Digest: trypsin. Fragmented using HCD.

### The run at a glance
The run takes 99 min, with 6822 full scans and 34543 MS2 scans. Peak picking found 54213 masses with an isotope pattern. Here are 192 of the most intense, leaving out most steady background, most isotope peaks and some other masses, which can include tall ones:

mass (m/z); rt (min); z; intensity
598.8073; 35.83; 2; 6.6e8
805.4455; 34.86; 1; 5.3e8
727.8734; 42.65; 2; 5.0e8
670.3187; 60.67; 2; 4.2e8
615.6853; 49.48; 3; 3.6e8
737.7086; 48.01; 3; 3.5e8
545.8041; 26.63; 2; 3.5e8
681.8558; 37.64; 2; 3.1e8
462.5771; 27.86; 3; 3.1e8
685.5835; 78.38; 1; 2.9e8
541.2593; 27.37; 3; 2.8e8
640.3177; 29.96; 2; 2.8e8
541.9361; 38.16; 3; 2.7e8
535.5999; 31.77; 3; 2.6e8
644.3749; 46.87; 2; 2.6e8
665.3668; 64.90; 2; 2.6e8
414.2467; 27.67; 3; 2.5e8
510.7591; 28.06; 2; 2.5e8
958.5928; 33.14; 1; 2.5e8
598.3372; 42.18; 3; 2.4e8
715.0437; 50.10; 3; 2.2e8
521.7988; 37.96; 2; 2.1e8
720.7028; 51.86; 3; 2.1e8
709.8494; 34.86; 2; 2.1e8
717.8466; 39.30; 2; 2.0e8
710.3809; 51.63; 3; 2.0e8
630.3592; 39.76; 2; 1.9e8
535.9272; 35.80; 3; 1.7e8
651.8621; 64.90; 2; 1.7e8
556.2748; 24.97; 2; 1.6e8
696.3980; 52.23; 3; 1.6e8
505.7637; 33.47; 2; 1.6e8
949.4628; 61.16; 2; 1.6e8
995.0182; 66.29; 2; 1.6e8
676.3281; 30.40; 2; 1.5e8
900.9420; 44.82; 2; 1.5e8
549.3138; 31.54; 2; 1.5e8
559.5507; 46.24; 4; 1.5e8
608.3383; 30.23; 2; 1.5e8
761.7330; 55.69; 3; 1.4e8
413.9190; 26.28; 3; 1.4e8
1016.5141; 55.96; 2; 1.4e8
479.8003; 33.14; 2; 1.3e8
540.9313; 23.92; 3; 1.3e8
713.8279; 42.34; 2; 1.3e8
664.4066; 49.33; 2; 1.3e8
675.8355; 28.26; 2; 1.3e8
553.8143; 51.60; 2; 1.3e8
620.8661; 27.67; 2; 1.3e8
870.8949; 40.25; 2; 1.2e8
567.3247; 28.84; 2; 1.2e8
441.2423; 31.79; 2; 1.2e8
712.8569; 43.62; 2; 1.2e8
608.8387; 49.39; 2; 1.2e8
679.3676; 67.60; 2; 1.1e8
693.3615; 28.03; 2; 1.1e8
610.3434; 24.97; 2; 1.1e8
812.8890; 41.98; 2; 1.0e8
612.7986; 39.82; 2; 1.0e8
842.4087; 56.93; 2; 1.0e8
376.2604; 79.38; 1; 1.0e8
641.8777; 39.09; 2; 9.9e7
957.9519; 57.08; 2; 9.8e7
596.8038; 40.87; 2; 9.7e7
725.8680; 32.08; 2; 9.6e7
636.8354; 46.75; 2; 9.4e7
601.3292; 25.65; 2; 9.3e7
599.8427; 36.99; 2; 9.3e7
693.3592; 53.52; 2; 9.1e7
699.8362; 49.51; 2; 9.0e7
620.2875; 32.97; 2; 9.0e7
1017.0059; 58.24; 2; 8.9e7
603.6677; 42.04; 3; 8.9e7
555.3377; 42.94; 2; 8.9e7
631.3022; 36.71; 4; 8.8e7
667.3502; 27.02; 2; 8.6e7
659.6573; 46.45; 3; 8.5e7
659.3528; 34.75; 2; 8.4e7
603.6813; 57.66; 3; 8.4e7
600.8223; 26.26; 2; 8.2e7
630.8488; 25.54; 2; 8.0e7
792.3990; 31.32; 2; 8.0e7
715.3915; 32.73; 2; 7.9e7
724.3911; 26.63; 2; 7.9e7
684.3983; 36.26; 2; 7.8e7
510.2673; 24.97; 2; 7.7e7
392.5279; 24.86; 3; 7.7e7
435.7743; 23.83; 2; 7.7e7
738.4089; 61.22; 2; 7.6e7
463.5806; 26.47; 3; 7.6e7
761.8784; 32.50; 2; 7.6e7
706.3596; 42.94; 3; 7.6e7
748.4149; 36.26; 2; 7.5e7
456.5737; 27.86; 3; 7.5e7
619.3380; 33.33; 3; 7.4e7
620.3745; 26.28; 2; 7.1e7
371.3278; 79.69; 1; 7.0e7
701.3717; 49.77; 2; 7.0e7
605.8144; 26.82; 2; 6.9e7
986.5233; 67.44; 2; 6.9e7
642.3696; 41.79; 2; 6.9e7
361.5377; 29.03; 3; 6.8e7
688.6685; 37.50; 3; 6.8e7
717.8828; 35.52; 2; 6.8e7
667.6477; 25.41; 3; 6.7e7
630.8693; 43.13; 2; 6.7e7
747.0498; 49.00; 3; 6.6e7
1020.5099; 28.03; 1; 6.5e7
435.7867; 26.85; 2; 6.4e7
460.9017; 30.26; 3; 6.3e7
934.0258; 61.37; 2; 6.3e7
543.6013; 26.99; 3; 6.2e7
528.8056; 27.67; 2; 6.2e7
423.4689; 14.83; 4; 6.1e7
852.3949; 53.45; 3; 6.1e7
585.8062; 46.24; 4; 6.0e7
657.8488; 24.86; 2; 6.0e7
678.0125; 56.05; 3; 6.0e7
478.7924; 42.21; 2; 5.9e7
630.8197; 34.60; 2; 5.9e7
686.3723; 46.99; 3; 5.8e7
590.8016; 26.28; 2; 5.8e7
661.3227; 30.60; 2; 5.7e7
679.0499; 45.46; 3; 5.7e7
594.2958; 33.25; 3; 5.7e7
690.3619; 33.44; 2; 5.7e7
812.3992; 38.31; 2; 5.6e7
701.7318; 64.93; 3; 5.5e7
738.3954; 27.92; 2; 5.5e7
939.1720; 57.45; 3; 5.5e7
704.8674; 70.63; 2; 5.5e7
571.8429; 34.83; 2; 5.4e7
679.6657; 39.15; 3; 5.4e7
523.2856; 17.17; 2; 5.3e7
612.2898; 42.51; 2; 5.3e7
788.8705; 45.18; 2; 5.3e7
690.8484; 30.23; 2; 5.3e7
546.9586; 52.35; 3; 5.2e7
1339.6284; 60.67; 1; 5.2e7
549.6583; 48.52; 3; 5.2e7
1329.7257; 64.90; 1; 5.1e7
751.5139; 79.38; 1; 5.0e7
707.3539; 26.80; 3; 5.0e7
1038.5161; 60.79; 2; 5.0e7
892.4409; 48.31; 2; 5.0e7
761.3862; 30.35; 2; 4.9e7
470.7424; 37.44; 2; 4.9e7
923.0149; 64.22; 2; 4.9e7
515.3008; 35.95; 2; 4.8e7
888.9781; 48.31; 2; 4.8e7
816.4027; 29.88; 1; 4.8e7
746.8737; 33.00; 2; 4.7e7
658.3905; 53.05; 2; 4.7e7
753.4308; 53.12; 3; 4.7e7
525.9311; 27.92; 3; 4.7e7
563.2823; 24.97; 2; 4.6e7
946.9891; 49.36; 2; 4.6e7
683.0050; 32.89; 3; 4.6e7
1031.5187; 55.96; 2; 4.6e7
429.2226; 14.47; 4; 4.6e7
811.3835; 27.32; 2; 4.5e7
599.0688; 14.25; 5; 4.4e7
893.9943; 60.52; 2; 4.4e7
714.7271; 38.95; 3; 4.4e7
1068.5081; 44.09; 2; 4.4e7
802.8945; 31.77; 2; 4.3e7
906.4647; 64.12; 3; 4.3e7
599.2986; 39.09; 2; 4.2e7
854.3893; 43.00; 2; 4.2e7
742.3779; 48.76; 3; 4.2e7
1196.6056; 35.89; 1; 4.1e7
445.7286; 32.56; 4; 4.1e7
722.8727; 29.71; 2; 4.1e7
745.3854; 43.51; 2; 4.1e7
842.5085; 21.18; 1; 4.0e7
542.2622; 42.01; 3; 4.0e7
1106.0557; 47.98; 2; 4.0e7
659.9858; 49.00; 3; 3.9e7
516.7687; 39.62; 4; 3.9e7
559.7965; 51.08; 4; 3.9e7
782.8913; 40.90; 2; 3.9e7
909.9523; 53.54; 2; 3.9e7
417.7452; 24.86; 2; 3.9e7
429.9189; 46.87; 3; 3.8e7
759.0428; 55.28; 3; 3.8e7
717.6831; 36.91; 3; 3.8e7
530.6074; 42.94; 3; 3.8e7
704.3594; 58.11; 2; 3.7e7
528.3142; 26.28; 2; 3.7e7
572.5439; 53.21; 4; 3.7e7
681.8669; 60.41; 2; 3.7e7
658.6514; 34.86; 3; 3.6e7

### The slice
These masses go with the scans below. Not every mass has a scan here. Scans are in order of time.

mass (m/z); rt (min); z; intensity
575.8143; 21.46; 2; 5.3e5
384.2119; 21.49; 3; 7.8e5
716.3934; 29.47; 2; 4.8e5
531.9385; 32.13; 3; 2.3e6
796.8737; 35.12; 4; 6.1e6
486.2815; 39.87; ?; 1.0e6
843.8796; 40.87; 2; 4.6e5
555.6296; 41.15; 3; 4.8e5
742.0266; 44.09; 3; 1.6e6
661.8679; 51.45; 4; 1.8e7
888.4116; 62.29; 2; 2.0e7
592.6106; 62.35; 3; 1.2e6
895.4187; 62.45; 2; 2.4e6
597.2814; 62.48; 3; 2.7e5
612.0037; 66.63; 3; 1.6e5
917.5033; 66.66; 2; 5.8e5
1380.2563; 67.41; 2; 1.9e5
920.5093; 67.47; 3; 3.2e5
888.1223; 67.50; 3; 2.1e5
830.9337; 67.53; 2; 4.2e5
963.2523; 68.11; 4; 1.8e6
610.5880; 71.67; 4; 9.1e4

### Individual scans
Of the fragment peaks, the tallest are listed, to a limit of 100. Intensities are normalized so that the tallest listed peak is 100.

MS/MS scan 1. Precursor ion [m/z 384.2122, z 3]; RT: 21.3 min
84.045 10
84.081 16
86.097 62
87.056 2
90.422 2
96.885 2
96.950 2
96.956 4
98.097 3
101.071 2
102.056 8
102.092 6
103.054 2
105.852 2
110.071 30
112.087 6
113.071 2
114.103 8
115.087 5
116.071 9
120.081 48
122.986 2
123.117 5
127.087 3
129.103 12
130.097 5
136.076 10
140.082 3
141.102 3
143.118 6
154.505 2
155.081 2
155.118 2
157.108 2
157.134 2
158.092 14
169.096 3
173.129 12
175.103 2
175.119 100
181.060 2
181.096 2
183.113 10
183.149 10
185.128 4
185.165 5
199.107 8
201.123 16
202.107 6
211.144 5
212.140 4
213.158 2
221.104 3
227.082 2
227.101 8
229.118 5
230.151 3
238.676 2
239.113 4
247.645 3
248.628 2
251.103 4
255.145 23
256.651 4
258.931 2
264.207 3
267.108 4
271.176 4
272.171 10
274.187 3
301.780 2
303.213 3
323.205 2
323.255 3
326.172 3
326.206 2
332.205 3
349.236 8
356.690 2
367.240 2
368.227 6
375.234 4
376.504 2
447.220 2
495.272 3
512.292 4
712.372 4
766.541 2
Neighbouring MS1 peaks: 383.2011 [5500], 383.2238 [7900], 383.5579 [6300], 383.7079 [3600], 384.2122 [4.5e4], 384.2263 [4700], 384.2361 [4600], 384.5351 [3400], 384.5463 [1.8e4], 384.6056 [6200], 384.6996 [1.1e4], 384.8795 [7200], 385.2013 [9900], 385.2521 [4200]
Fragment matches:
m/z 175.119: y1
m/z 86.097: Imm-L/I
m/z 110.071: Imm-H
m/z 158.092: y1-17
m/z 84.045: Imm-E-18
m/z 199.107: a2
m/z 227.101: b2
m/z 102.056: Imm-E
m/z 112.087: Imm-R-17
m/z 512.292: y4
m/z 712.372: y6
m/z 375.234: y3
m/z 256.651: y4^2
m/z 247.645: y4-18^2
m/z 495.272: y4-17
m/z 326.172: b3
m/z 274.187: y2
m/z 157.108: y1-18
m/z 356.690: y6^2
Leading candidate: PEVIAEHTVR
Probability: 0.99
Alternative assignments: none

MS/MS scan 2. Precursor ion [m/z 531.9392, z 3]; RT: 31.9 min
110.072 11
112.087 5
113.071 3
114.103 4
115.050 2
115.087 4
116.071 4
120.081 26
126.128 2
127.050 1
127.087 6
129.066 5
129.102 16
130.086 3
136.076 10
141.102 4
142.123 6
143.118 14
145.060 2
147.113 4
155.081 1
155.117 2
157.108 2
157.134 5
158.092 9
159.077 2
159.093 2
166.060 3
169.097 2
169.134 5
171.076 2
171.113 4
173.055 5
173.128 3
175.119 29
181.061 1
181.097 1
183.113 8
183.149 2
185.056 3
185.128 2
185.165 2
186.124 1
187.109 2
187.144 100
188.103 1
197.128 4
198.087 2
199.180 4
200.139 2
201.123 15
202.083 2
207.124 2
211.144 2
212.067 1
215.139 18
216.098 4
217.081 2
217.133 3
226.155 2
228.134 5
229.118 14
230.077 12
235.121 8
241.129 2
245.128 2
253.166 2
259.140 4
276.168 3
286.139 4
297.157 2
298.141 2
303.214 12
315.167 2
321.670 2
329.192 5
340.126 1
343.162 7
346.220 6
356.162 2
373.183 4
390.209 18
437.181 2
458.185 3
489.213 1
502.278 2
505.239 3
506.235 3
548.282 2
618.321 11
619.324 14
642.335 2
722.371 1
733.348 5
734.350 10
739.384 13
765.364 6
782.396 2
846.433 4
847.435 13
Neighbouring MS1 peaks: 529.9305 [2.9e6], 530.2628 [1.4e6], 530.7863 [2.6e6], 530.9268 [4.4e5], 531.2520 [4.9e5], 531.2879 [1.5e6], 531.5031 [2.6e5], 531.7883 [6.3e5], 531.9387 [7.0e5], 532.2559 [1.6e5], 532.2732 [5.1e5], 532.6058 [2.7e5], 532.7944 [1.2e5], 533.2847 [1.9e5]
Fragment matches:
m/z 175.119: y1
m/z 619.324: y11^2
m/z 110.072: Imm-H
m/z 158.092: y1-17
m/z 765.364: y6-17
m/z 346.220: y2
m/z 112.087: Imm-R-17
m/z 329.192: y2-17
m/z 129.066: b2
m/z 782.396: y6
m/z 548.282: y4
m/z 157.108: y1-18
Leading candidate: GALDGGLDIPHSDK[Carbamyl]R
Probability: 0.30
Alternative assignments: none of these (confidence 0.70)

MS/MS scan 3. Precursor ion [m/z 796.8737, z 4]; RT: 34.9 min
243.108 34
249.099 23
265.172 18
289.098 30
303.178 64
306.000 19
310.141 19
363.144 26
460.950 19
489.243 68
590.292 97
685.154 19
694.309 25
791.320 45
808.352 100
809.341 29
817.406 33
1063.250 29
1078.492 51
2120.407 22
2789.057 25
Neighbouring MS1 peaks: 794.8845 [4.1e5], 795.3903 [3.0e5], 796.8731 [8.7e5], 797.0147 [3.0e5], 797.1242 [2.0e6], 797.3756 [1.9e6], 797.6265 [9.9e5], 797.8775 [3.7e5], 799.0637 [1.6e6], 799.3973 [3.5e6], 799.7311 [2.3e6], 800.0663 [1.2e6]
Fragment matches:
m/z 808.352: b7
m/z 590.292: y6
m/z 489.243: y5
m/z 303.178: y3
m/z 791.320: b7-17
m/z 243.108: internal-NQ
m/z 817.406: y9
m/z 694.309: b6
m/z 310.141: b5-18^2
Leading candidate: KTDEYGNPMNQVDQYGNPISGGGGLTGEAGR via the M+2 peak
Probability: 0.55
Alternative assignments: none of these (confidence 0.45)

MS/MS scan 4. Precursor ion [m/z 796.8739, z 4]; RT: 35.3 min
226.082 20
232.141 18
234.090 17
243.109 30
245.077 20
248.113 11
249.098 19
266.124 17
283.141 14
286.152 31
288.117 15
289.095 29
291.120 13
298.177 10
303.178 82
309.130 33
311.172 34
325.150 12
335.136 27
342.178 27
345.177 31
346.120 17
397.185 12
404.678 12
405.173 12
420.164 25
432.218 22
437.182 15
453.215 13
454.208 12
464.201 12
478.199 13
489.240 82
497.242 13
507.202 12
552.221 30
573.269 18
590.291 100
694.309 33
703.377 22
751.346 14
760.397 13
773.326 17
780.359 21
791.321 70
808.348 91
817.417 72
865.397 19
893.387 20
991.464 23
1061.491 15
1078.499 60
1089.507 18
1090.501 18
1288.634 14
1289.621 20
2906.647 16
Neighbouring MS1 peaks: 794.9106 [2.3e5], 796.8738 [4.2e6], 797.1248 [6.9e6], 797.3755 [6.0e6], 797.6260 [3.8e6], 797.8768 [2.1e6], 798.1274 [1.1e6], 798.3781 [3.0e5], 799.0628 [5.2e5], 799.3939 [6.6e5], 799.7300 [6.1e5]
Fragment matches:
m/z 590.291: y6
m/z 808.348: b7
m/z 303.178: y3
m/z 489.240: y5
m/z 817.417: y9
m/z 791.321: b7-17
m/z 694.309: b6
m/z 286.152: y3-17
m/z 345.177: b3
m/z 243.109: internal-NQ
m/z 342.178: internal-NQV
m/z 335.136: internal-YGN
m/z 703.377: y7
m/z 432.218: y4
m/z 780.359: a7
m/z 245.077: internal-DE
m/z 573.269: y6-17
m/z 232.141: y2
m/z 1061.491: precursor^3
m/z 288.117: internal-TGE
m/z 760.397: y8
m/z 404.678: b7^2
m/z 298.177: internal-PIS
Leading candidate: KTDEYGNPMNQVDQYGNPISGGGGLTGEAGR via the M+2 peak
Probability: 0.80
Alternative assignments: none of these (confidence 0.20)

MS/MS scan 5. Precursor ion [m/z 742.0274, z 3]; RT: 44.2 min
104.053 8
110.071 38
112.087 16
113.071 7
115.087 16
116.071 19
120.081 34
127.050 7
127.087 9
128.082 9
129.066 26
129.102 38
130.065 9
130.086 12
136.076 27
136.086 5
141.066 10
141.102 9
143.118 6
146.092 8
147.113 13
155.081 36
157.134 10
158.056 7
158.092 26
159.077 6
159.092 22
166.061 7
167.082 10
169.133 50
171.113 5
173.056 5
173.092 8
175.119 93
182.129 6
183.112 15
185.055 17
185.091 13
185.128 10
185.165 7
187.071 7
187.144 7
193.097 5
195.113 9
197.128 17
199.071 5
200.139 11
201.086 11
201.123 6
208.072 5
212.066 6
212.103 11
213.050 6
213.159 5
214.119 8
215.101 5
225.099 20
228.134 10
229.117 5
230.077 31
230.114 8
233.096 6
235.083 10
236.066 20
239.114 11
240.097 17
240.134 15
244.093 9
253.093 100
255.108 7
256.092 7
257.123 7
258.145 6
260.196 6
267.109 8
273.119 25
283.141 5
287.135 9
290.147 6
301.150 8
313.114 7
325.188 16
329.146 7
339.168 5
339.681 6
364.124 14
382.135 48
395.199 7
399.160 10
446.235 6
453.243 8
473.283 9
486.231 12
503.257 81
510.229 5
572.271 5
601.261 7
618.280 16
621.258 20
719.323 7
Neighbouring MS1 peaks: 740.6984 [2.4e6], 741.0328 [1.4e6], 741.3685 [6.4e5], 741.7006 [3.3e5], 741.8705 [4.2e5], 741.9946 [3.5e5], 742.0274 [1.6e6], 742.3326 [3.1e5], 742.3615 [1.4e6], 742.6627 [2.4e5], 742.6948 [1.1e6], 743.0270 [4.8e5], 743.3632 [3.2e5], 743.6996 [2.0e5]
Fragment matches:
m/z 253.093: b2
m/z 175.119: y1
m/z 503.257: y5
m/z 110.071: Imm-H
m/z 230.077: internal-DGG
m/z 158.092: y1-17
m/z 273.119: y2-17
m/z 225.099: a2
m/z 240.097: b4-17^2
m/z 618.280: y6
m/z 112.087: Imm-R-17
m/z 486.231: y5-17
m/z 235.083: b2-18
m/z 195.113: y3^2
m/z 214.119: internal-GGV
m/z 104.053: Imm-M
m/z 127.050: b2^2
m/z 601.261: y6-17
m/z 329.146: internal-DGGV
m/z 446.235: y4
m/z 290.147: y2
Leading candidate: DHDKPIQQVIAEMTDGGVDR
Probability: 0.90
Alternative assignments: none

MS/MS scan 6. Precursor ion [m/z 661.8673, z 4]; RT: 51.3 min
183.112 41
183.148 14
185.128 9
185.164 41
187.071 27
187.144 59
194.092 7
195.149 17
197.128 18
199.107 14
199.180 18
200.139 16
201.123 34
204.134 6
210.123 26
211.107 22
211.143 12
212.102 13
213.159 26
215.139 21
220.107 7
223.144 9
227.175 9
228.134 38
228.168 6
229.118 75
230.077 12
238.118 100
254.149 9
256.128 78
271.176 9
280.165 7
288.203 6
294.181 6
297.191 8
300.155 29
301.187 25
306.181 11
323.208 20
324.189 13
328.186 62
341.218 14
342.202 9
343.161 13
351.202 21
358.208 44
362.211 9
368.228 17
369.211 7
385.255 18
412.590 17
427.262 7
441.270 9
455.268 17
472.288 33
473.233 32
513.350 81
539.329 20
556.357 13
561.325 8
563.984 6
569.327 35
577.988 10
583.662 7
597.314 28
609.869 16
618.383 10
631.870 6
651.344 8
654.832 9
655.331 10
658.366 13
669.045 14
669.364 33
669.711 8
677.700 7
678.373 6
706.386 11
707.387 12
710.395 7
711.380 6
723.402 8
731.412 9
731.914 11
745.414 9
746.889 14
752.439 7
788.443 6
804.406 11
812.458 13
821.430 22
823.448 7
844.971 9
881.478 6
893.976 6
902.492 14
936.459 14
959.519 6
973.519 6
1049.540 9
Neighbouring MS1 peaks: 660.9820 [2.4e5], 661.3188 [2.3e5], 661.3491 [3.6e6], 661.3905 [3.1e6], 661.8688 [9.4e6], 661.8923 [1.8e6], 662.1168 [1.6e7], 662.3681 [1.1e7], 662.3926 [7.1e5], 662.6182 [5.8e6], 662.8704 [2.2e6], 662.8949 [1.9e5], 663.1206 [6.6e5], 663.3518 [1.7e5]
Fragment matches:
m/z 238.118: b3-18
m/z 513.350: y4
m/z 256.128: b3
m/z 358.208: y6^2
m/z 228.134: a3
m/z 300.155: internal-ALD
m/z 351.202: b4-18
m/z 385.255: y3
m/z 368.228: y3-17
m/z 341.218: a4
m/z 812.458: y7
m/z 306.181: y5-17^2
m/z 271.176: y2-17
m/z 369.211: b4
m/z 973.519: y16-17^2
m/z 288.203: y2
Leading candidate: GPTLLEALDQINEPK[Carbamidomethyl]RPSDKPLR
Probability: 0.20
Alternative assignments: GPTLLE[Carbamidomethyl]ALDQINEPKRPSDKPLR (confidence 0.05); GPTLLEALDQINE[Carbamidomethyl]PKRPSDKPLR (confidence 0.05); none of these (confidence 0.70)

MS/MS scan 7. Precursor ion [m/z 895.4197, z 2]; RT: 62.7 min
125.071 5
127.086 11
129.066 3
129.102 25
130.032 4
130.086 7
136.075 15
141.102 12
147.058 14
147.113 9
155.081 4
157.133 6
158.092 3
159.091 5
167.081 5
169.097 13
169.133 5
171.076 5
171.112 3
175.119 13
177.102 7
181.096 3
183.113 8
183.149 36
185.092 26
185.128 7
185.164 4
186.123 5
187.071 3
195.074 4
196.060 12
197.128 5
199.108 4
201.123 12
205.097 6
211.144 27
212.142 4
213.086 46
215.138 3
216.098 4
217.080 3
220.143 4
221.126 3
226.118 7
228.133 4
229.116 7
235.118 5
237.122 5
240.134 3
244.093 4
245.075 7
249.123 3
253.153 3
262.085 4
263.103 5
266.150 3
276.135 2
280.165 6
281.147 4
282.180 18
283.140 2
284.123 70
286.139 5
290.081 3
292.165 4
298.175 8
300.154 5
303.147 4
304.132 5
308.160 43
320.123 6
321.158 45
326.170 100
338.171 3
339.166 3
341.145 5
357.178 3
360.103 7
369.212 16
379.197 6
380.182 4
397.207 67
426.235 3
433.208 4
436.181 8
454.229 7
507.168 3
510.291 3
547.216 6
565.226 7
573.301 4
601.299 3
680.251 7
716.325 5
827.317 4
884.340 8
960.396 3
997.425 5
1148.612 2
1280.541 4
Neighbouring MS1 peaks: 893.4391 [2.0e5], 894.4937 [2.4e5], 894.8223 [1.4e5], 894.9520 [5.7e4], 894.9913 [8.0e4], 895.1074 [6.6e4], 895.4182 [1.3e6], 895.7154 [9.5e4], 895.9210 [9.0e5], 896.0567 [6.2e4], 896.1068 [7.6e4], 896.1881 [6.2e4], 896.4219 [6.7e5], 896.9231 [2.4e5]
Fragment matches:
m/z 326.170: b3
m/z 284.123: internal-PAD
m/z 397.207: b4
m/z 213.086: b2
m/z 321.158: y2
m/z 308.160: b3-18
m/z 183.149: internal-PL-28
m/z 211.144: internal-PL
m/z 185.092: a2
m/z 129.102: y1-18
m/z 282.180: internal-PLA
m/z 369.212: a4
m/z 169.097: internal-PA
m/z 201.123: internal-DL-28
m/z 141.102: internal-PA-28
m/z 147.113: y1
m/z 884.340: y7
m/z 436.181: y3
m/z 298.175: a3
m/z 229.116: internal-DL
m/z 185.128: internal-LA
m/z 177.102: internal-GF-28
m/z 680.251: y5
m/z 565.226: y4
m/z 454.229: internal-PADLG
m/z 245.075: internal-DE
m/z 360.103: internal-DED
m/z 130.086: y1-17
m/z 205.097: internal-GF
m/z 547.216: y4-18
m/z 157.133: internal-LA-28
m/z 320.123: internal-GFD
m/z 379.197: b4-18
m/z 300.154: internal-ADL
m/z 263.103: internal-FD
m/z 997.425: y8
m/z 286.139: internal-DLG
m/z 304.132: y2-17
m/z 1280.541: y11
m/z 827.317: y6
m/z 433.208: internal-DLGF
m/z 262.085: internal-DC[Propionamide]-28
m/z 303.147: y2-18
m/z 195.074: b2-18
m/z 171.112: internal-LG
m/z 507.168: internal-FDED
m/z 187.071: internal-AD
m/z 601.299: internal-PADLGF
m/z 290.081: internal-DC[Propionamide]
m/z 357.178: internal-ADLG
m/z 217.080: internal-DE-28
m/z 510.291: b5
Leading candidate: DPLAIPADLGFDEDC[Propionamide]K
Probability: 0.90
Alternative assignments: none

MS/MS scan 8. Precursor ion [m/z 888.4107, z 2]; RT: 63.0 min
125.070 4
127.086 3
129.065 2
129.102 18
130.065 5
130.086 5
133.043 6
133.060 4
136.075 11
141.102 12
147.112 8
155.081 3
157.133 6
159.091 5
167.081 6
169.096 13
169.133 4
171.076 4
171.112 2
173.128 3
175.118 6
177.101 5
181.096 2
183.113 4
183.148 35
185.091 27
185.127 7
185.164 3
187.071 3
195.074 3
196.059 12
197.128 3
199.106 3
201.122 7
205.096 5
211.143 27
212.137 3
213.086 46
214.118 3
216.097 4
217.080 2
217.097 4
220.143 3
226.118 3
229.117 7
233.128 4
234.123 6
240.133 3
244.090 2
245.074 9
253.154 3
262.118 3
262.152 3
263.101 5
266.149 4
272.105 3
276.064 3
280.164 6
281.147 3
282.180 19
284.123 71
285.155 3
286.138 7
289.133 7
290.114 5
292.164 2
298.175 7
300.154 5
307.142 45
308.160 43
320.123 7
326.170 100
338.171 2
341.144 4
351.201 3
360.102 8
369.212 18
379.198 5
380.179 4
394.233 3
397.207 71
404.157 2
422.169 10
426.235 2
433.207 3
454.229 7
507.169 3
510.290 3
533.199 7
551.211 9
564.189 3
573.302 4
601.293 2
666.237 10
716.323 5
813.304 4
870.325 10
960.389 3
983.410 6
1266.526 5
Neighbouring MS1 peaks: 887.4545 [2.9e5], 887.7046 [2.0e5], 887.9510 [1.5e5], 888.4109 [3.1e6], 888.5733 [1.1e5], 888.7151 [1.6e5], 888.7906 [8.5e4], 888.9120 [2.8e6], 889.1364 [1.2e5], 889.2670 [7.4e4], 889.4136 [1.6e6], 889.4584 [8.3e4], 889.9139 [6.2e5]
Relative to scan 7, the neutral mass is about 14.02 Da lighter. Recurring here: that scan's b2, b3, b4, b5 and y1. Moved by the same mass: scan 7's y2 to 307.142, y3 to 422.169, y4 to 551.211, y5 to 666.237, y6 to 813.304.
Fragment matches:
m/z 326.170: b3
m/z 397.207: b4
m/z 284.123: internal-PAD
m/z 213.086: b2
m/z 307.142: y2
m/z 308.160: b3-18
m/z 183.148: internal-PL-28
m/z 185.091: a2
m/z 211.143: internal-PL
m/z 282.180: internal-PLA
m/z 369.212: a4
m/z 129.102: y1-18
m/z 169.096: internal-PA
m/z 141.102: internal-PA-28
m/z 422.169: y3
m/z 870.325: y7
m/z 666.237: y5
m/z 551.211: y4
m/z 245.074: internal-DE
m/z 147.112: y1
m/z 360.102: internal-DED
m/z 201.122: internal-DL-28
m/z 533.199: y4-18
m/z 298.175: a3
m/z 286.138: internal-DLG
m/z 320.123: internal-GFD
m/z 229.117: internal-DL
m/z 454.229: internal-PADLG
m/z 185.127: internal-LA
m/z 289.133: y2-18
m/z 133.043: Imm-C(cam)
m/z 983.410: y8
m/z 157.133: internal-LA-28
m/z 379.198: b4-18
m/z 1266.526: y11
m/z 177.101: internal-GF-28
m/z 205.096: internal-GF
m/z 130.086: y1-17
m/z 263.101: internal-FD
m/z 290.114: y2-17
m/z 300.154: internal-ADL
m/z 813.304: y6
m/z 433.207: internal-DLGF
m/z 276.064: internal-DC[Carbamidomethyl]
m/z 510.290: b5
m/z 187.071: internal-AD
m/z 507.169: internal-FDED
m/z 195.074: b2-18
m/z 171.112: internal-LG
m/z 404.157: y3-18
m/z 217.080: internal-DE-28
m/z 601.293: internal-PADLGF
Leading candidate: DPLAIPADLGFDEDC[Carbamidomethyl]K
Probability: 0.99
Alternative assignments: none

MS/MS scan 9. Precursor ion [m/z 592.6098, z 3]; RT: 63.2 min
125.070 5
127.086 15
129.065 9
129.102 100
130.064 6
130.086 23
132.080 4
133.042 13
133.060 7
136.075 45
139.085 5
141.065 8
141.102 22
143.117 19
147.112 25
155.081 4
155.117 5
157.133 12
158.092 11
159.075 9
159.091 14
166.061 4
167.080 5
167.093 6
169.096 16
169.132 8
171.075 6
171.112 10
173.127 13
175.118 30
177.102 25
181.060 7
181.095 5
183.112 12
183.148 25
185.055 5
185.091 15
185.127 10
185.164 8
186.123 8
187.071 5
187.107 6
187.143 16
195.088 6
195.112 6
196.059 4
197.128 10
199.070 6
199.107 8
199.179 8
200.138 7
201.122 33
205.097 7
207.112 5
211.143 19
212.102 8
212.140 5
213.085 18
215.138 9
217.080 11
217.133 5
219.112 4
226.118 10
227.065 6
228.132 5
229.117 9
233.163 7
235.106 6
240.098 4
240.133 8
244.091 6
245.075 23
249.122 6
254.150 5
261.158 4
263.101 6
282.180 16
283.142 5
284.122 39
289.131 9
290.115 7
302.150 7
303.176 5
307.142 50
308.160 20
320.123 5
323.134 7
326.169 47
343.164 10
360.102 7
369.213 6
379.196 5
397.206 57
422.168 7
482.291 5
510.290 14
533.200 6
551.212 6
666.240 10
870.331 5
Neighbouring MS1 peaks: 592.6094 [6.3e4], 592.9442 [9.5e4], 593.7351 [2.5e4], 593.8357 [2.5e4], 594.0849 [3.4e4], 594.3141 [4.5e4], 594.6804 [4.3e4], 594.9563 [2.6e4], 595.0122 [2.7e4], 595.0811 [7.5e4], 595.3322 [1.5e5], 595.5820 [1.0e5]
The same neutral mass as scan 8, in a different charge state and at about the same time. Shared peaks include that scan's b4, b5, y1, y2, y3, y4, y5 and y7.
Fragment matches:
m/z 129.102: y1-18
m/z 397.206: b4
m/z 307.142: y2
m/z 326.169: b3
m/z 284.122: internal-PAD
m/z 147.112: y1
m/z 130.086: y1-17
m/z 308.160: b3-18
m/z 213.085: b2
m/z 282.180: internal-PLA
m/z 185.091: a2
m/z 510.290: b5
m/z 133.042: Imm-C(cam)
m/z 666.240: y5
m/z 289.131: y2-18
m/z 290.115: y2-17
m/z 360.102: internal-DED
m/z 422.168: y3
m/z 551.212: y4
m/z 369.213: a4
m/z 533.200: y4-18
m/z 870.331: y7
m/z 379.196: b4-18
m/z 482.291: a5
m/z 320.123: internal-GFD
Leading candidate: DPLAIPADLGFDEDC[Carbamidomethyl]K
Probability: 0.99
Alternative assignments: none

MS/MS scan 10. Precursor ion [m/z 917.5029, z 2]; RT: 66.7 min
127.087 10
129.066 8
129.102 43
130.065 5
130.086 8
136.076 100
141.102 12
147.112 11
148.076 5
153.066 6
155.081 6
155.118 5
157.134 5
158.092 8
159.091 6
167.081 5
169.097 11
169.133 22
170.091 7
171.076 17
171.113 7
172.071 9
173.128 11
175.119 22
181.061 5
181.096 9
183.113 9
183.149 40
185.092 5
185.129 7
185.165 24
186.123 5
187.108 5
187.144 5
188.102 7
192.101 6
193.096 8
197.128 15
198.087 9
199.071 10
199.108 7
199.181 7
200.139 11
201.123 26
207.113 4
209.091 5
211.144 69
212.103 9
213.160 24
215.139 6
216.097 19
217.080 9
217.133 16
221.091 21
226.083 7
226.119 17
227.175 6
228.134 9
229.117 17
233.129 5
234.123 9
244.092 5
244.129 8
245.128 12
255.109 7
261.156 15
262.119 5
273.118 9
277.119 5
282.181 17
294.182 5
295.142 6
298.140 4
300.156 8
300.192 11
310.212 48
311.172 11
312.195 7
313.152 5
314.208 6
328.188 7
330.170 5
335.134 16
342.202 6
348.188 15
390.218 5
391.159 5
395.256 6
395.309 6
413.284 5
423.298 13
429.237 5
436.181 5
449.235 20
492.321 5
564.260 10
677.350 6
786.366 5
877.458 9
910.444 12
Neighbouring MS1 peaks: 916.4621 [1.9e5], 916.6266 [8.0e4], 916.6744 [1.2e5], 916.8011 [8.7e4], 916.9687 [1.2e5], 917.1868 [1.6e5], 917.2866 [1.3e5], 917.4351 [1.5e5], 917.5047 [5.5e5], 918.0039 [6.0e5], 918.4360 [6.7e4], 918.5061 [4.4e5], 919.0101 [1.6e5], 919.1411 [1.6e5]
Fragment matches:
m/z 136.076: Imm-Y
m/z 310.212: internal-PLV
m/z 129.102: y1-18
m/z 221.091: b2
m/z 449.235: y4
m/z 282.181: internal-IVS-18
m/z 335.134: b3
m/z 261.156: y2
m/z 348.188: y3
m/z 423.298: internal-PLVI
m/z 147.112: y1
m/z 300.192: internal-IVS
m/z 564.260: y5
m/z 877.458: y8
m/z 273.118: internal-GNT
m/z 130.086: y1-17
m/z 244.129: y2-17
m/z 193.096: a2
m/z 255.109: internal-GNT-18
m/z 342.202: internal-LLD
m/z 677.350: y6
m/z 314.208: internal-SLL
m/z 295.142: internal-NTP-18
m/z 313.152: internal-NTP
m/z 436.181: b4
m/z 429.237: internal-SLLD
Leading candidate: YGNTPLVIVSLLDTSNK
Probability: 0.99
Alternative assignments: none

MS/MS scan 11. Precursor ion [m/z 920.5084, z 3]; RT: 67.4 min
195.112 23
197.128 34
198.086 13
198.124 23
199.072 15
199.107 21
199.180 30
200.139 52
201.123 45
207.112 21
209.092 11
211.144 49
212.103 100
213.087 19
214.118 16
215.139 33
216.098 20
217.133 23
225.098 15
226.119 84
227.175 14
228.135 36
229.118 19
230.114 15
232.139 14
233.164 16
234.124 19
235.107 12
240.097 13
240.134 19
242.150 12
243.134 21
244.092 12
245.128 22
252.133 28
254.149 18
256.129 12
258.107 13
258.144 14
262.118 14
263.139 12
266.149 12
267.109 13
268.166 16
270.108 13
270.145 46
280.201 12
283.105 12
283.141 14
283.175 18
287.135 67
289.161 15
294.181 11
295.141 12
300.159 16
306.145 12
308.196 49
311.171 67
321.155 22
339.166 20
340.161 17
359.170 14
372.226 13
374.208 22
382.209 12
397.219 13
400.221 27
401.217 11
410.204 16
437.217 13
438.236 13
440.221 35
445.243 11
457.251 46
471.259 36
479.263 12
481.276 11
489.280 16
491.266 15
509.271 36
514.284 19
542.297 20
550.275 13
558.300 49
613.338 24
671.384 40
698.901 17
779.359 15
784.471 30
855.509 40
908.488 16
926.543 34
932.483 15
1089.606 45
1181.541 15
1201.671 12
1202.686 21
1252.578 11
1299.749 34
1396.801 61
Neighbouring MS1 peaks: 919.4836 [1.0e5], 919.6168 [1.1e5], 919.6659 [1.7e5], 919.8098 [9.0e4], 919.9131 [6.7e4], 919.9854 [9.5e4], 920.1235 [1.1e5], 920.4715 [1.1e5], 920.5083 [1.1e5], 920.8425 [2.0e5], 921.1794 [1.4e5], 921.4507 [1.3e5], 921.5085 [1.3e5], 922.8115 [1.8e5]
Fragment matches:
m/z 287.135: b3
m/z 311.171: internal-PNV
m/z 1396.801: y13
m/z 558.300: y5
m/z 308.196: internal-PPI
m/z 457.251: y4
m/z 270.145: internal-PAT
m/z 1089.606: y10
m/z 671.384: y6
m/z 855.509: y8
m/z 509.271: internal-PTPNV
m/z 471.259: internal-PPIY
m/z 440.221: y4-17
m/z 926.543: y9
m/z 1299.749: y12
m/z 784.471: y7
m/z 252.133: internal-PAT-18
m/z 400.221: b4
m/z 613.338: internal-PPIYAA
m/z 374.208: internal-PIY
m/z 1202.686: y11
m/z 542.297: internal-PPIYA
m/z 698.901: y13^2
m/z 268.166: internal-VPA
m/z 410.204: internal-PTPN
m/z 908.488: b9
m/z 283.141: internal-PQG
m/z 232.139: y2
m/z 270.108: b3-17
m/z 372.226: a4
m/z 479.263: b5-18
m/z 306.145: internal-YAA
m/z 382.209: b4-18
m/z 445.243: internal-PIYA
m/z 294.181: internal-VPP
Leading candidate: TANLPTPNVPATSVPPIYAALLTPQGR
Probability: 0.98
Alternative assignments: none

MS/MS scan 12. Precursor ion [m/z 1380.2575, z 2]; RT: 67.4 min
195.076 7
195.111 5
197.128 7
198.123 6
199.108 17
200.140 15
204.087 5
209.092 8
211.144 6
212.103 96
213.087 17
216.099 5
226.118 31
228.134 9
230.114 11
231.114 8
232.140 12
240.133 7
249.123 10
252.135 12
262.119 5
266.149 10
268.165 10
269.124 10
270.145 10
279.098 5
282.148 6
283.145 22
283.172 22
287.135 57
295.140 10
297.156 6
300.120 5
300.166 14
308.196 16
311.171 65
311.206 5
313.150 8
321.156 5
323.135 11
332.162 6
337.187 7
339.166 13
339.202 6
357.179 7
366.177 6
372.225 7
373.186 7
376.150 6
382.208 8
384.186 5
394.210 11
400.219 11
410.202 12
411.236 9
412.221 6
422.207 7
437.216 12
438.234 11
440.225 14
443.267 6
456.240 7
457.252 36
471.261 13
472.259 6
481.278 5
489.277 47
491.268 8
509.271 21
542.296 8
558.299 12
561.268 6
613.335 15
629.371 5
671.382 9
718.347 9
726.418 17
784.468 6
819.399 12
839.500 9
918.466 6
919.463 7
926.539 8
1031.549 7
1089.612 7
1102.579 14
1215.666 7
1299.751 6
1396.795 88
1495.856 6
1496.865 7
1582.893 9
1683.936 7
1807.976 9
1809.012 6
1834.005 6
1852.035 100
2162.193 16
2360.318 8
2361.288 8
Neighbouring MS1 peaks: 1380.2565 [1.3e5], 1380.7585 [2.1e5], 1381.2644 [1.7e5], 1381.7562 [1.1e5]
Same neutral mass as scan 11, in a different charge state and at about the same time. Recurring here: that scan's y4, y5, y6, y7, y9, y10, y12 and y13.
Fragment matches:
m/z 1852.035: y18
m/z 1396.795: y13
m/z 311.171: internal-PNV
m/z 287.135: b3
m/z 457.252: y4
m/z 509.271: internal-PTPNV
m/z 308.196: internal-PPI
m/z 2162.193: y21
m/z 613.335: internal-PPIYAA
m/z 440.225: y4-17
m/z 471.261: internal-PPIY
m/z 232.140: y2
m/z 410.202: internal-PTPN
m/z 252.135: internal-PAT-18
m/z 558.299: y5
m/z 400.219: b4
m/z 270.145: internal-PAT
m/z 268.165: internal-VPA
m/z 269.124: b3-18
m/z 295.140: internal-TPN-18
m/z 1582.893: y15
m/z 671.382: y6
m/z 926.539: y9
m/z 2360.318: y23
m/z 382.208: b4-18
m/z 542.296: internal-PPIYA
m/z 313.150: internal-TPN
m/z 1089.612: y10
m/z 1496.865: y14 M+1
m/z 357.179: internal-PATS
m/z 1683.936: y16
m/z 372.225: a4
m/z 412.221: internal-TPNV
m/z 1299.751: y12
m/z 1495.856: y14
m/z 784.468: y7
m/z 384.186: internal-TPQG
Leading candidate: TANLPTPNVPATSVPPIYAALLTPQGR
Probability: 0.99
Alternative assignments: none

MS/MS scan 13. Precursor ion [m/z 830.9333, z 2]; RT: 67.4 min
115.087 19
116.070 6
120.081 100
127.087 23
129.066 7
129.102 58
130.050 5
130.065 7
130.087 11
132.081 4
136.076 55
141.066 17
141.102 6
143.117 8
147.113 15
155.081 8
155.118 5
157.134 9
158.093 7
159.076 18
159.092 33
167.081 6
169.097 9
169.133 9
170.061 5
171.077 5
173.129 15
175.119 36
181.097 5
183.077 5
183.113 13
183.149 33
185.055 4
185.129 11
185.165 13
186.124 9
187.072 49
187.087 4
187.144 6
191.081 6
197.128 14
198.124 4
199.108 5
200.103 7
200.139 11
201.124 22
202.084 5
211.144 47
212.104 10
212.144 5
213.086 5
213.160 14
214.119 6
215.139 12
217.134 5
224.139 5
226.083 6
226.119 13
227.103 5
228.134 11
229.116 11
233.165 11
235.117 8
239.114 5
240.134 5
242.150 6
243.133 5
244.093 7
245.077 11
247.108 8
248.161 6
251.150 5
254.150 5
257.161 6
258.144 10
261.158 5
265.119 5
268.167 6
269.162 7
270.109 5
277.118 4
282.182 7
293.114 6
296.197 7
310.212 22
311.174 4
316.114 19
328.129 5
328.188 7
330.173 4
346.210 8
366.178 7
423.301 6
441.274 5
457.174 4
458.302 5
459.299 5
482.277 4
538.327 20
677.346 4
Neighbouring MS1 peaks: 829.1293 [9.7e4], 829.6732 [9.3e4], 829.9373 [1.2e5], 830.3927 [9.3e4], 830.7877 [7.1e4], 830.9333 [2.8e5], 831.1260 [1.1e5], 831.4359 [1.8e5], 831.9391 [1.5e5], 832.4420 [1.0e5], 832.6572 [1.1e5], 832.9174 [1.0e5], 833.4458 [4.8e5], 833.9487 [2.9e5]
Fragment matches:
m/z 129.102: y1-18
m/z 136.076: Imm-Y
m/z 187.072: b2
m/z 159.092: Imm-W
m/z 316.114: b3
m/z 159.076: a2
m/z 147.113: y1
m/z 130.087: y1-17
m/z 258.144: y2-17
m/z 346.210: y3
m/z 257.161: y2-18
m/z 459.299: y4
m/z 441.274: y8-18^2
Leading candidate: ADEYWPLVLDIAQK
Probability: 0.90
Alternative assignments: none

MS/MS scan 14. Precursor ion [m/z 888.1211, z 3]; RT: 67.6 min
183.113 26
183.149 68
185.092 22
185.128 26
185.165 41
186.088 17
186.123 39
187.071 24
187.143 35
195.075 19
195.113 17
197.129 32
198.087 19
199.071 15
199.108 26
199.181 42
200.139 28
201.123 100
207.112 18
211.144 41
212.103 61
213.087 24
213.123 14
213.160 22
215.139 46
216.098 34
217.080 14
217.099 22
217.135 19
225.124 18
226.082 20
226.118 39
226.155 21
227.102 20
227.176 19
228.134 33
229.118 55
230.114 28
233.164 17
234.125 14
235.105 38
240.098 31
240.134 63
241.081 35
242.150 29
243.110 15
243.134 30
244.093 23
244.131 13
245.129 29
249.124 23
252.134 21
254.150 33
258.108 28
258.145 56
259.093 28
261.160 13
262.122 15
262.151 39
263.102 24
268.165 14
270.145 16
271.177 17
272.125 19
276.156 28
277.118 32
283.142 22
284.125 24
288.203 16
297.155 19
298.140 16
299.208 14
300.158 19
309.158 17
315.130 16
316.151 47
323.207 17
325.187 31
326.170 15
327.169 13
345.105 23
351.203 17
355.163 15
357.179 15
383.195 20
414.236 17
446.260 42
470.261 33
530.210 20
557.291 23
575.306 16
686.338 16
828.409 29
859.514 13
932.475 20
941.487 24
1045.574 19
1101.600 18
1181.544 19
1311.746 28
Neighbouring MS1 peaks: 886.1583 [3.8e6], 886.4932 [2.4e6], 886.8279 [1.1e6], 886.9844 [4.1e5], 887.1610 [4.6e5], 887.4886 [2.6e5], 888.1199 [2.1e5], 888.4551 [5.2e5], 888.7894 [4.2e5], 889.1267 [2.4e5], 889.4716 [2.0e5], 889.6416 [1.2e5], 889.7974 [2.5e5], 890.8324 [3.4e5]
Fragment matches:
m/z 258.145: y2-18
m/z 446.260: y4
m/z 828.409: b8
m/z 276.156: y2
m/z 199.108: b4-17^2
m/z 941.487: b9
m/z 557.291: y5-18
m/z 1181.544: y10
m/z 414.236: b4
m/z 686.338: y6-17
m/z 575.306: y5
m/z 299.208: b3
Leading candidate: IGKN[Deamidated]GVEEILGLGSLSDFEQEGLEK
Probability: 0.80
Alternative assignments: none of these (confidence 0.20)

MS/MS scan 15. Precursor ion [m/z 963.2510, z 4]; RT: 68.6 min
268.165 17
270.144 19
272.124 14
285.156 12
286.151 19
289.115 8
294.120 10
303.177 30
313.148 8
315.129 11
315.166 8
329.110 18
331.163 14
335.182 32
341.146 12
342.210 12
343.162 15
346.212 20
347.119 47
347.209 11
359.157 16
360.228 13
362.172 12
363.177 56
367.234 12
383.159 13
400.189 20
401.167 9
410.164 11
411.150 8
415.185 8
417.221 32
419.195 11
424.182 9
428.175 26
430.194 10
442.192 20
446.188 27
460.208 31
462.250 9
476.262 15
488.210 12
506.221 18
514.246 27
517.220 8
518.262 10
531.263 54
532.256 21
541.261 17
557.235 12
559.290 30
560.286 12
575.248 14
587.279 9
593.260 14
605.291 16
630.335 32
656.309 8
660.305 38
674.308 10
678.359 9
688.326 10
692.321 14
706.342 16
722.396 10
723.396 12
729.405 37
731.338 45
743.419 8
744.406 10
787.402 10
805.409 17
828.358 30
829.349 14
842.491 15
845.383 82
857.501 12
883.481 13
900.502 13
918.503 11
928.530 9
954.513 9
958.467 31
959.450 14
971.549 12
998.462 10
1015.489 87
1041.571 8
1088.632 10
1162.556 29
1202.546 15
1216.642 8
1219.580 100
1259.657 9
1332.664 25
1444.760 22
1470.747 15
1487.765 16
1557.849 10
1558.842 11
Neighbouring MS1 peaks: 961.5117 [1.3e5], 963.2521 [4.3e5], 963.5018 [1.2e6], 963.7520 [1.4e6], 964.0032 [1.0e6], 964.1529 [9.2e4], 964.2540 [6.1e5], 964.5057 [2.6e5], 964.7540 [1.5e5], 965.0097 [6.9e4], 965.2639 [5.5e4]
Fragment matches: nothing assigned
Leading candidate: unassigned

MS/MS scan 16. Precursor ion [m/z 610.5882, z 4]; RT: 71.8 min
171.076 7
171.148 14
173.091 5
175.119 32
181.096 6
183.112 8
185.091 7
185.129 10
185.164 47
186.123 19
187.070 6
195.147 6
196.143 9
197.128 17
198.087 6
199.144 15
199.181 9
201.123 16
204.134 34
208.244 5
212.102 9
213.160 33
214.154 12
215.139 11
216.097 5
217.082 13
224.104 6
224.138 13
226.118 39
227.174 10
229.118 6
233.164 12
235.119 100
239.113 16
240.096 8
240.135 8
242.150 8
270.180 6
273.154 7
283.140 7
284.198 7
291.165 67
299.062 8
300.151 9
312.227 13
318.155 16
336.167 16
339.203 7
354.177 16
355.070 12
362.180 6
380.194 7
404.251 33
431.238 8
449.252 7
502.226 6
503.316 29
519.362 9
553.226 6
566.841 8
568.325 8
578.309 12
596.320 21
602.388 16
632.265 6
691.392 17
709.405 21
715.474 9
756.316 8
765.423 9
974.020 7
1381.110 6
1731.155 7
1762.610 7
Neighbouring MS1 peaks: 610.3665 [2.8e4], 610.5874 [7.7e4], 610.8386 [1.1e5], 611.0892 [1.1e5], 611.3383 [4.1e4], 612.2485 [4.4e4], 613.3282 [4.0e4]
Fragment matches:
m/z 235.119: b2
m/z 291.165: y3
m/z 204.134: y2
m/z 404.251: y4
m/z 503.316: y5
m/z 596.320: b5
m/z 709.405: b6
m/z 186.123: y2-18
m/z 691.392: b6-18
m/z 336.167: b3
m/z 318.155: b3-18
m/z 354.177: internal-PQQ
m/z 602.388: y6
m/z 312.227: internal-LVV
m/z 578.309: b5-18
m/z 715.474: y7
m/z 568.325: a5
m/z 431.238: b4-18
m/z 449.252: b4
m/z 273.154: y3-18
m/z 339.203: internal-LPQ
Leading candidate: PHTIFLPQQTDADFILVVLSGK
Probability: 0.99
Alternative assignments: none

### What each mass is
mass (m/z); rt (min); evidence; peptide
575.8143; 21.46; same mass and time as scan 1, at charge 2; PEVIAEHTVR
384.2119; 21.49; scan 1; PEVIAEHTVR
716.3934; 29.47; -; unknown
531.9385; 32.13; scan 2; GALDGGLDIPHSDK[Carbamyl]R (only a guess)
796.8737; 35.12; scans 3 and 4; KTDEYGNPMNQVDQYGNPISGGGGLTGEAGR via the M+2 peak (uncertain)
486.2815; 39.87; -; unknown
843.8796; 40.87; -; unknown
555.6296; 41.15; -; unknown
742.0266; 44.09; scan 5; DHDKPIQQVIAEMTDGGVDR
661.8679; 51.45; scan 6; GPTLLEALDQINEPK[Carbamidomethyl]RPSDKPLR (only a guess)
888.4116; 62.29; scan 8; DPLAIPADLGFDEDC[Carbamidomethyl]K
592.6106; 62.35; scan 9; DPLAIPADLGFDEDC[Carbamidomethyl]K
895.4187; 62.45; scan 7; DPLAIPADLGFDEDC[Propionamide]K
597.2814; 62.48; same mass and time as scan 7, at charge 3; DPLAIPADLGFDEDC[Propionamide]K
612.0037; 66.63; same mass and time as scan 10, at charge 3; YGNTPLVIVSLLDTSNK
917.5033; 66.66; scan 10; YGNTPLVIVSLLDTSNK
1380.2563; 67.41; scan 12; TANLPTPNVPATSVPPIYAALLTPQGR
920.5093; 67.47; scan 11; TANLPTPNVPATSVPPIYAALLTPQGR
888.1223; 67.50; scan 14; IGKN[Deamidated]GVEEILGLGSLSDFEQEGLEK (uncertain)
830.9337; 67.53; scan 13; ADEYWPLVLDIAQK
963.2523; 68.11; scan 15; unknown
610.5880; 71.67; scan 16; PHTIFLPQQTDADFILVVLSGK